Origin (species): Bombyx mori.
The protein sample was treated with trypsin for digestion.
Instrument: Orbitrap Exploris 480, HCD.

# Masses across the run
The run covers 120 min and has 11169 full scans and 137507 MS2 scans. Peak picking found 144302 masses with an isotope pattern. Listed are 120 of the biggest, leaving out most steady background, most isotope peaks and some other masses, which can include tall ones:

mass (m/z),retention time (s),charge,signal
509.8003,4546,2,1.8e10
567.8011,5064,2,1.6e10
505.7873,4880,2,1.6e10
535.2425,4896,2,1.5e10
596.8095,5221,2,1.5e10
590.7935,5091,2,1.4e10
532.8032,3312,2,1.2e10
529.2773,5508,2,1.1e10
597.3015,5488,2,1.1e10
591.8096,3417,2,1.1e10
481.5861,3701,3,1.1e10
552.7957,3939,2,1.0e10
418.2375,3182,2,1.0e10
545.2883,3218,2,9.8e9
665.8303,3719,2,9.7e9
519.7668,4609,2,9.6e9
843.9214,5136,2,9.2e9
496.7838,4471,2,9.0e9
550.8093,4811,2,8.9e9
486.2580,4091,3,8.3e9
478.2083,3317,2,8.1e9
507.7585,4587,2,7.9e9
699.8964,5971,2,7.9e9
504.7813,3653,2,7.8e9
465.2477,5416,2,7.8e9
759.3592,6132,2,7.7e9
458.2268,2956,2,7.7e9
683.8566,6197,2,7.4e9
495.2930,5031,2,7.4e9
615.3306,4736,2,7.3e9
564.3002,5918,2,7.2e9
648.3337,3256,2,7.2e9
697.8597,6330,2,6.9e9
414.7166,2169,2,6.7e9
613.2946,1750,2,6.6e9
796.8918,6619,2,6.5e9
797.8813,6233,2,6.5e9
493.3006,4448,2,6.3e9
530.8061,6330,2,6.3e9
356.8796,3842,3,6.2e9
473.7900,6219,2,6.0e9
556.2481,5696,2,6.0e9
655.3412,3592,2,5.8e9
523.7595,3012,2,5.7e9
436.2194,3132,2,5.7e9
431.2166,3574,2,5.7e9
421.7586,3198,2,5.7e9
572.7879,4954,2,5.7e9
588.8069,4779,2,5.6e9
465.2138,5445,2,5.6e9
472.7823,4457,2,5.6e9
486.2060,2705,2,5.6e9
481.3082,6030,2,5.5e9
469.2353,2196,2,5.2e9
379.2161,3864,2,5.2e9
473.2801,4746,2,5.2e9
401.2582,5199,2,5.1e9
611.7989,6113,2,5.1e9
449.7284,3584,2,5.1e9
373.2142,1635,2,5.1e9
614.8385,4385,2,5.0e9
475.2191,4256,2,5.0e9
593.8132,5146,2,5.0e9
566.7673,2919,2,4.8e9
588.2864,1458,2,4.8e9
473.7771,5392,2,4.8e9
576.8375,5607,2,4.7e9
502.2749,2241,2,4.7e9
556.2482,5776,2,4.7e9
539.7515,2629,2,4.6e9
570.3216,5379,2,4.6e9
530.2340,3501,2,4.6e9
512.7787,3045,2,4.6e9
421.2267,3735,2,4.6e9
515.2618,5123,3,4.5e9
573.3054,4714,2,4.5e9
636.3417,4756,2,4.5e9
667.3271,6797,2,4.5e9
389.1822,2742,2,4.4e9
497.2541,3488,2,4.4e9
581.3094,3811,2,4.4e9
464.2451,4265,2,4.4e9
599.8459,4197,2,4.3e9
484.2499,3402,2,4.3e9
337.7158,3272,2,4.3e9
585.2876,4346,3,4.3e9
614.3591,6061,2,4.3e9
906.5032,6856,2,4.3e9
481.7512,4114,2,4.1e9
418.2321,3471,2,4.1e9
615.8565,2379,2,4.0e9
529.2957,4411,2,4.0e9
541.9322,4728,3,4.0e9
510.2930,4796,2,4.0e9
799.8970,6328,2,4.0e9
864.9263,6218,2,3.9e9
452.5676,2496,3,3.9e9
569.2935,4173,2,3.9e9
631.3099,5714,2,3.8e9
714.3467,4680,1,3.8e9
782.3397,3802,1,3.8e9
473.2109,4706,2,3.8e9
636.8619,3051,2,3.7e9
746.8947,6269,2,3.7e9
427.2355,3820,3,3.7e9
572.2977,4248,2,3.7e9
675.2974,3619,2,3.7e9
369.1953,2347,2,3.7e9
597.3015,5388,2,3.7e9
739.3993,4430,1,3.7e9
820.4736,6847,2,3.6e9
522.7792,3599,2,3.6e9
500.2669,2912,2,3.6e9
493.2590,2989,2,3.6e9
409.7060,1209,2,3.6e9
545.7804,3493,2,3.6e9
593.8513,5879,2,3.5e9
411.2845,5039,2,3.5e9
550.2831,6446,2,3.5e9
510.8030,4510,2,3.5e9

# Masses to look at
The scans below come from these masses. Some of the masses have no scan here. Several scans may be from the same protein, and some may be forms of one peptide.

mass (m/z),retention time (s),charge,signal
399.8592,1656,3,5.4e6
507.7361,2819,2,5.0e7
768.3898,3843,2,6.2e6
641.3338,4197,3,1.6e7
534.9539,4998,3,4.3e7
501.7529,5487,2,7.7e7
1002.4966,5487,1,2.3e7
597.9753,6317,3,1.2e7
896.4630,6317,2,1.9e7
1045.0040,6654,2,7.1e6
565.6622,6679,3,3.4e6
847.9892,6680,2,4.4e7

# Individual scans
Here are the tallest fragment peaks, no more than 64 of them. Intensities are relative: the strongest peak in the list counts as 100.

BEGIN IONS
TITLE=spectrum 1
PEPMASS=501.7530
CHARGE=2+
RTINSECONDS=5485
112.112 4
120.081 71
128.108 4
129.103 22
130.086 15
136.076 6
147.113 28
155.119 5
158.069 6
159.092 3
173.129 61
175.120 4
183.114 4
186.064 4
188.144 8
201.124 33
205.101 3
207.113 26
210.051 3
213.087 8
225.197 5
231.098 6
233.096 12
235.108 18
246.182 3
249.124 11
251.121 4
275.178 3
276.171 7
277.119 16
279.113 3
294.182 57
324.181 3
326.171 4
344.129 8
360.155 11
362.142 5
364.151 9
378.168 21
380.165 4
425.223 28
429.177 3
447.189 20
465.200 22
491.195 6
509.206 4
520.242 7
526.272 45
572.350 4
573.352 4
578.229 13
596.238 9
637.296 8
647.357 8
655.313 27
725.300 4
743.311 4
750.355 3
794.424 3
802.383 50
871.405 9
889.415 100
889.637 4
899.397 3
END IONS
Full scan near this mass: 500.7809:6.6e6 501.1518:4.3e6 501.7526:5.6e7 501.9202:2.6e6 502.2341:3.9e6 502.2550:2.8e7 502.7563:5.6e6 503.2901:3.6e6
Peptide: ISFETMFK
Match confidence: very strong, 99%
Not ruled out: none
From: Uncharacterized protein (A0A8R2AQD5)
Fragment ions: 120.081 imm(F), 129.103 y(1)-18, 130.086 y(1)-17, 147.113 y(1), 173.129 a(2), 183.114 b(2)-18, 201.124 b(2), 205.101 internal TM-28, 207.113 internal SF-28, 213.087 internal ET-18, 231.098 internal ET, 233.096 internal TM, 235.108 internal SF, 249.124 internal FE-28, 276.171 y(2)-18, 277.119 internal FE, 294.182 y(2), 344.129 internal ETM-18, 360.155 internal FET-18, 362.142 internal ETM, 364.151 internal SFE, 378.168 internal FET, 380.165 internal TMF, 425.223 y(3), 465.200 internal SFET, 509.206 internal FETM, 526.272 y(4), 655.313 y(5), 802.383 y(6), 871.405 y(7)-18, 889.415 y(7)

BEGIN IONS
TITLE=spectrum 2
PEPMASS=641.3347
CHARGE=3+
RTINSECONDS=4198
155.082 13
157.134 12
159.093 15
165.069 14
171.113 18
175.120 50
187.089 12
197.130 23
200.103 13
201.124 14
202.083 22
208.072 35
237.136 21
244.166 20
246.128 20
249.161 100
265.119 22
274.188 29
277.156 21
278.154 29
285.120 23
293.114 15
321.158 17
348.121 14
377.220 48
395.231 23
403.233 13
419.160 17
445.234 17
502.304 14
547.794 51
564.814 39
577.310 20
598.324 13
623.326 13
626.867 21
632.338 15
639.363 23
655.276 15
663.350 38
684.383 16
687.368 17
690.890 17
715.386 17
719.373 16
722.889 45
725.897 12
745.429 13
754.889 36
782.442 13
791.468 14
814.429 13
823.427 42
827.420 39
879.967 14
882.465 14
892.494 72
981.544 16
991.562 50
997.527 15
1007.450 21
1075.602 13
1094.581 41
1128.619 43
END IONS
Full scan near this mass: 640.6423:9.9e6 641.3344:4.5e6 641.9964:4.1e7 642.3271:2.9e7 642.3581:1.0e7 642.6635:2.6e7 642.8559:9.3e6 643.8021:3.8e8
Peptide: YLTDMAVHVTKPEVYR
Match confidence: very strong, 99%
Not ruled out: none
From: Uncharacterized protein (A0A8R2AQD5)
Fragment ions: 175.120 y(1), 249.161 a(2), 277.156 b(2), 321.158 y(2)-17, 348.121 internal TDM, 419.160 internal TDMA, 564.814 y(9)(2+), 663.350 y(5), 715.386 y(12)(2+), 814.429 y(14)-18(2+), 823.427 y(14)(2+), 879.967 y(15)(2+), 892.494 y(7), 991.562 y(8), 1128.619 y(9)
Likely also present: SGGFM[Oxidation]QTTPGIGMHVEVR (3+), giving 202.083 b(3), 274.188 y(2), 403.233 y(3), 502.304 y(4), 639.363 y(5), 827.420 y(7), 997.527 y(9), 1094.581 y(10)

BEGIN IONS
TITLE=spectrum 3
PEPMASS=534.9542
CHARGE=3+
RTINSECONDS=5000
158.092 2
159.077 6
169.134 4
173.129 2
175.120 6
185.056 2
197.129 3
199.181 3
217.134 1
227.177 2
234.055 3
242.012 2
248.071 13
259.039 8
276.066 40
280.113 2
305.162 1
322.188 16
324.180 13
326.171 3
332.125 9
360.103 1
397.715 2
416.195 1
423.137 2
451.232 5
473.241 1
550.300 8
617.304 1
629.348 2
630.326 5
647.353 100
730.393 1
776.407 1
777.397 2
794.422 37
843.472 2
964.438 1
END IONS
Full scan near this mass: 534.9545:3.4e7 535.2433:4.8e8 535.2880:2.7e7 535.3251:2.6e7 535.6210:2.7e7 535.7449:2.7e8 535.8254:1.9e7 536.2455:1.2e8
Peptide: LSSLVASAALSFHDGK
Match confidence: weak, 60%
Not ruled out: none
From: Uncharacterized protein (A0A8R2AQD5), if the peptide is right
Fragment ions: 173.129 a(2), 473.241 y(9)(2+)
Likely also present: DC[Carbamidomethyl]FPVEFR (2+), giving 175.120 y(1), 276.066 b(2), 322.188 y(2), 451.232 y(3), 550.300 y(4), 647.353 y(5), 794.422 y(6)

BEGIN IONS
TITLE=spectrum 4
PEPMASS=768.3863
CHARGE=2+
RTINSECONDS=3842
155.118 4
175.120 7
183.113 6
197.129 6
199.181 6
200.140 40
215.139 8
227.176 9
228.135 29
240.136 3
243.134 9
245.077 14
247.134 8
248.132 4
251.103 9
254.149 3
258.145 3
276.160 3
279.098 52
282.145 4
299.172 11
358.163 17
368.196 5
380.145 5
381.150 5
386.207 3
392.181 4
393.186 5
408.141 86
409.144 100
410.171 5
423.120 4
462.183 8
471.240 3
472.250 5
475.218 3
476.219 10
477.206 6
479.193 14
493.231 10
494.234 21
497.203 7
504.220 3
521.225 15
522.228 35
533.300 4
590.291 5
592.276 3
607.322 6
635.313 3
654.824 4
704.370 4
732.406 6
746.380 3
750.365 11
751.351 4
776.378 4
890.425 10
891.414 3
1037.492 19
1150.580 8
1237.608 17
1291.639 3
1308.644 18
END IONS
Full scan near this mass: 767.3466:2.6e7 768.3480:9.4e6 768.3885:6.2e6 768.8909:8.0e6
Peptide: NLASLFNNEKEEK
Match confidence: very strong, 99%
Not ruled out: none
From: Uncharacterized protein (A0A8R2AQD5)
Fragment ions: 200.140 a(2), 228.135 b(2), 258.145 y(2)-18, 276.160 y(2), 282.145 b(3)-17, 299.172 b(3), 368.196 b(4)-18, 386.207 b(4), 533.300 y(4), 654.824 y(11)(2+), 776.378 y(6), 890.425 y(7), 1037.492 y(8), 1150.580 y(9), 1237.608 y(10), 1291.639 y(11)-17, 1308.644 y(11)

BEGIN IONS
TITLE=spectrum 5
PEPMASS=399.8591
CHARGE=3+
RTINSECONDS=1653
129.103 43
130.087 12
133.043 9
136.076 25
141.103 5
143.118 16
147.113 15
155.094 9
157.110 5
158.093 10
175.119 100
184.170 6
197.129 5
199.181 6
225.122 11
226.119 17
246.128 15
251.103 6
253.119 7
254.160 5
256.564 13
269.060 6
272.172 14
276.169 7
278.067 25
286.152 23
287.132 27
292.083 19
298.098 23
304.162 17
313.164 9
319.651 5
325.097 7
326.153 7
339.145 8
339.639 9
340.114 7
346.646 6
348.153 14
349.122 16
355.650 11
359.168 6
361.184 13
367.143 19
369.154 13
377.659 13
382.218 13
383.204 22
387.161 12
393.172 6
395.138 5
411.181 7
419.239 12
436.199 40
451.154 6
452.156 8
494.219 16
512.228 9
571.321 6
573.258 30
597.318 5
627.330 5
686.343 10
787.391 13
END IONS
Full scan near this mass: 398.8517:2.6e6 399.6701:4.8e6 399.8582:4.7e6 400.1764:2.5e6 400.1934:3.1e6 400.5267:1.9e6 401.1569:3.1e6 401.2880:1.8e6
Peptide: HC[Carbamidomethyl]LTLHC[Carbamidomethyl]TR
Match confidence: very strong, 99%
Not ruled out: none
From: Uncharacterized protein (A0A8R2AGH5)
Fragment ions: 133.043 imm(C(cam)), 157.110 y(1)-18, 158.093 y(1)-17, 175.119 y(1), 276.169 y(2), 287.132 y(4)(2+), 298.098 b(2), 313.164 b(5)(2+), 393.172 b(3)-18, 411.181 b(3), 436.199 y(3), 494.219 b(4)-18, 512.228 b(4), 573.258 y(4), 686.343 y(5), 787.391 y(6)

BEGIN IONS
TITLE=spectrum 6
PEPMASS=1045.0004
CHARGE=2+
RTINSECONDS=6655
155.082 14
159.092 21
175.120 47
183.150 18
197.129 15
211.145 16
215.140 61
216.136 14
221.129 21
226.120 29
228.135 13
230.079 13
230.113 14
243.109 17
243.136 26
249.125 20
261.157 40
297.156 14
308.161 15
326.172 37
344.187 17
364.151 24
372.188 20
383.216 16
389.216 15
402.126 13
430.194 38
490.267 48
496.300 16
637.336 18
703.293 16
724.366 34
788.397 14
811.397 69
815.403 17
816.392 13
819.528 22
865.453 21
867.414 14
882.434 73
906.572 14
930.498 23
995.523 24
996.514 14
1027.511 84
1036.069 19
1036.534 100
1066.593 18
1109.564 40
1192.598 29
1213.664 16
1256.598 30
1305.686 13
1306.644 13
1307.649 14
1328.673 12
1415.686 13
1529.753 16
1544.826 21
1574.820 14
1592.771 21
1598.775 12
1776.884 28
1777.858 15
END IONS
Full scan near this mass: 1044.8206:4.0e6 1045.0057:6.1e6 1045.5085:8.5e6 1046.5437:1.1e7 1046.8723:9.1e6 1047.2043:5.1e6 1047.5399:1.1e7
Peptide: EITFDNLM[Oxidation]NLASSFTQNK
Match confidence: very strong, 99%
Not ruled out: none
From: Uncharacterized protein (A0A8R2AQD5)
Fragment ions: 215.140 a(2), 243.136 b(2), 261.157 y(2), 326.172 b(3)-18, 344.187 b(3), 364.151 internal TFD, 372.188 y(3)-17, 389.216 y(3), 490.267 y(4), 637.336 y(5), 703.293 b(6)-17, 724.366 y(6), 811.397 y(7), 815.403 b(7)-18, 816.392 b(7)-17, 882.434 y(8), 995.523 y(9), 1109.564 y(10), 1192.598 y(11)-64, 1256.598 y(11), 1305.686 y(12)-64, 1598.775 y(14)

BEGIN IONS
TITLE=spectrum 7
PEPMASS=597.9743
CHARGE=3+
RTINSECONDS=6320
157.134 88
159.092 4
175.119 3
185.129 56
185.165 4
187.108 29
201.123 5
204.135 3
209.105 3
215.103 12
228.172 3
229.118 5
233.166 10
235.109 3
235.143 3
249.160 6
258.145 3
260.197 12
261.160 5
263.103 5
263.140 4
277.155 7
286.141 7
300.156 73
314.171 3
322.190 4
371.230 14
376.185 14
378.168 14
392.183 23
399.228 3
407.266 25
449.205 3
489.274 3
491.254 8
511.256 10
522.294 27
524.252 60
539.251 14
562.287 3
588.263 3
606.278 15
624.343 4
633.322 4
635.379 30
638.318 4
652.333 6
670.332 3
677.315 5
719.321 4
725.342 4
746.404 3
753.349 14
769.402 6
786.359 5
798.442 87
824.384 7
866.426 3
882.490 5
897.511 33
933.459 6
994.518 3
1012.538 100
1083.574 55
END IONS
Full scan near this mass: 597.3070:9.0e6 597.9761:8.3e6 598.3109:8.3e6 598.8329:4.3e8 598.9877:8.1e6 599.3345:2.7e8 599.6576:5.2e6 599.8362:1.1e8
Peptide: AHLYWDIFINSEVGK
Match confidence: strong, 90%
Not ruled out: none
From: Uncharacterized protein (A0A8R2AQD5)
Fragment ions: 159.092 imm(W), 187.108 y(2)-17, 204.135 y(2), 209.105 b(2), 322.190 b(3), 633.322 y(6), 746.404 y(7), 786.359 b(6)
Likely also present: LADVYLDFIK (2+), giving 185.129 b(2), 260.197 y(2), 300.156 b(3), 399.228 b(4), 407.266 y(3), 522.294 y(4), 562.287 b(5), 635.379 y(5), 798.442 y(6), 897.511 y(7), 1012.538 y(8), 1083.574 y(9)

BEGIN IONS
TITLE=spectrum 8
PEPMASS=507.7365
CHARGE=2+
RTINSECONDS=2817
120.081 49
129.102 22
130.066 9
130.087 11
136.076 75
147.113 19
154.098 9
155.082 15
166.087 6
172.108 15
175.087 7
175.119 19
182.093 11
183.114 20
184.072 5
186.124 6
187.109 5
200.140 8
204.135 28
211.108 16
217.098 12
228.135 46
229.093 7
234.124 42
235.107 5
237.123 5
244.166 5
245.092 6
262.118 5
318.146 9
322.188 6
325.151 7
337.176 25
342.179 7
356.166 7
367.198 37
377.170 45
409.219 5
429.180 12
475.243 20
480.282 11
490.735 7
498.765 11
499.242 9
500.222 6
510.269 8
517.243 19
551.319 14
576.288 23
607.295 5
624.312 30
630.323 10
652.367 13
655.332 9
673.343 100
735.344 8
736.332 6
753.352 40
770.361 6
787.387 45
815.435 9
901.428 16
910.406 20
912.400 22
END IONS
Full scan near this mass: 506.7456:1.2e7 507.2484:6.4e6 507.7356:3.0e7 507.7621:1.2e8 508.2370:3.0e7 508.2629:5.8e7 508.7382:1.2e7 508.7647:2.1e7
Peptide: NFENTSFR
Match confidence: very strong, 99%
Not ruled out: none
From: Uncharacterized protein (A0A8R2AQD5)
Fragment ions: 120.081 imm(F), 175.119 y(1), 234.124 a(2), 245.092 b(2)-17, 262.118 b(2), 322.188 y(2), 409.219 y(3), 510.269 y(4), 624.312 y(5), 735.344 y(6)-18, 736.332 y(6)-17, 753.352 y(6)
Likely also present: LNNPTGGWR (2+), giving 228.135 b(2), 342.179 b(3), 475.243 y(4), 576.288 y(5), 673.343 y(6), 787.387 y(7), 901.428 y(8)

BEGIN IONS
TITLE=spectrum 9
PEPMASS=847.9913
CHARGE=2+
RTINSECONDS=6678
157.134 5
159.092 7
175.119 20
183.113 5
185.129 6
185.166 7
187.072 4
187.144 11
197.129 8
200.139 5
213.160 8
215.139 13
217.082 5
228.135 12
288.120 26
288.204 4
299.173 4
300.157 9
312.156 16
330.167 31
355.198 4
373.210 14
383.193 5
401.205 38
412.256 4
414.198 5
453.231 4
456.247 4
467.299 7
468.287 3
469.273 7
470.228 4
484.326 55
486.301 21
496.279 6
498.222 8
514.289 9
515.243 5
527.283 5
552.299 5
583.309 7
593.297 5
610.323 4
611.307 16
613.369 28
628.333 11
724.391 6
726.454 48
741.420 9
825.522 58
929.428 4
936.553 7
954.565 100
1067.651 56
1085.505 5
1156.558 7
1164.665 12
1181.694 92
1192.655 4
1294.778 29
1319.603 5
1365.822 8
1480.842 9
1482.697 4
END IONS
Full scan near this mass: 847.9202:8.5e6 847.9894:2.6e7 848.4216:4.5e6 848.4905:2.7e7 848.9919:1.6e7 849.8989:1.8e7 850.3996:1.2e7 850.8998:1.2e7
Peptide: LTDALNLEVIEPVLR
Match confidence: very strong, 99%
Not ruled out: none
From: Uncharacterized protein (A0A8R2AQD5)
Fragment ions: 157.134 internal AL-28, 175.119 y(1), 185.129 internal AL, 185.166 internal VI-28, 187.072 internal DA, 187.144 a(2), 197.129 b(2)-18, 200.139 internal LN-28, 213.160 internal VI, 215.139 b(2), 217.082 internal TD, 228.135 internal LN, 288.120 internal TDA, 288.204 y(2), 299.173 internal ALN, 300.157 internal DAL, 312.156 b(3)-18, 330.167 b(3), 373.210 a(4), 383.193 b(4)-18, 401.205 b(4), 412.256 internal ALNL, 414.198 internal DALN, 456.247 internal NLEV, 467.299 y(4)-17, 469.273 y(8)-17(2+), 484.326 y(4), 496.279 b(5)-18, 514.289 b(5), 610.323 b(6)-18, 611.307 b(6)-17, 613.369 y(5), 628.333 b(6), 724.391 b(7)-17, 726.454 y(6), 741.420 b(7), 825.522 y(7), 936.553 y(8)-18, 954.565 y(8), 1067.651 y(9), 1164.665 y(10)-17, 1181.694 y(10), 1294.778 y(11), 1365.822 y(12), 1480.842 y(13)

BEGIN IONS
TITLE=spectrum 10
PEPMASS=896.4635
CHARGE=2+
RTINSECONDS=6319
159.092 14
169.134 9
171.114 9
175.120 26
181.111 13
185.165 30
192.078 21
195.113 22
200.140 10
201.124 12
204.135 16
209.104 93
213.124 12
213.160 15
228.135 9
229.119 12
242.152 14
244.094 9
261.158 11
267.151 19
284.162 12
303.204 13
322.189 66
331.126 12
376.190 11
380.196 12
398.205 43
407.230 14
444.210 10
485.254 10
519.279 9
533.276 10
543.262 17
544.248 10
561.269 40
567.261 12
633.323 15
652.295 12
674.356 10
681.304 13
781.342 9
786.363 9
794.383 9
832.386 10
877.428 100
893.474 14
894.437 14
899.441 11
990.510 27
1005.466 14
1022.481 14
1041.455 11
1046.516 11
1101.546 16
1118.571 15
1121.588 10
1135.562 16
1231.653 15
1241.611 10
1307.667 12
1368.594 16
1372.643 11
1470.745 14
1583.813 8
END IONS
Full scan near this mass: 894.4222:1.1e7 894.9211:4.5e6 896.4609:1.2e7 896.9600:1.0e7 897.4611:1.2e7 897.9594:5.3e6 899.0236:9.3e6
The same neutral mass as scan 7, in a different charge state and at about the same time. Shared peaks include scan 7's b(2), b(3), b(6), y(2) and y(6).
Peptide: AHLYWDIFINSEVGK
Match confidence: strong, 90%
Not ruled out: none
From: Uncharacterized protein (A0A8R2AQD5)
Fragment ions: 159.092 imm(W), 181.111 a(2), 204.135 y(2), 209.104 b(2), 303.204 y(3), 322.189 b(3), 331.126 internal NSE, 376.190 internal DIF, 444.210 internal INSE, 485.254 b(4), 519.279 y(5), 633.323 y(6), 786.363 b(6), 893.474 y(8), 899.441 b(7), 1046.516 b(8), 1121.588 y(10), 1307.667 y(11), 1470.745 y(12), 1583.813 y(13)

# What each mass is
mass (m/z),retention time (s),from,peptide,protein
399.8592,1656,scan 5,HC[Carbamidomethyl]LTLHC[Carbamidomethyl]TR,Uncharacterized protein (A0A8R2AGH5)
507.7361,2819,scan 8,NFENTSFR,Uncharacterized protein (A0A8R2AQD5)
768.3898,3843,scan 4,NLASLFNNEKEEK,Uncharacterized protein (A0A8R2AQD5)
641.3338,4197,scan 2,YLTDMAVHVTKPEVYR,Uncharacterized protein (A0A8R2AQD5)
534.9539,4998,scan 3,LSSLVASAALSFHDGK (uncertain),"Uncharacterized protein (A0A8R2AQD5), if the peptide is right"
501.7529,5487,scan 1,ISFETMFK,Uncharacterized protein (A0A8R2AQD5)
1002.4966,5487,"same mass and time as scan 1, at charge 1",ISFETMFK,Uncharacterized protein (A0A8R2AQD5)
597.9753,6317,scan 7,AHLYWDIFINSEVGK,Uncharacterized protein (A0A8R2AQD5)
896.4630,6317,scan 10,AHLYWDIFINSEVGK,Uncharacterized protein (A0A8R2AQD5)
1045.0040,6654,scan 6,EITFDNLM[Oxidation]NLASSFTQNK,Uncharacterized protein (A0A8R2AQD5)
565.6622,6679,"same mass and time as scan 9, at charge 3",LTDALNLEVIEPVLR,Uncharacterized protein (A0A8R2AQD5)
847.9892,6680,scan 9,LTDALNLEVIEPVLR,Uncharacterized protein (A0A8R2AQD5)

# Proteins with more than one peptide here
- Scans 1, 2, 4, 6, 7, 8, 9 and 10: 7 peptides of Uncharacterized protein (A0A8R2AQD5). These scans cover residues 69-81, 135-152, 194-208, 230-245, 255-270 and 360-374 of its 473 residues. Scan 3 may belong here too.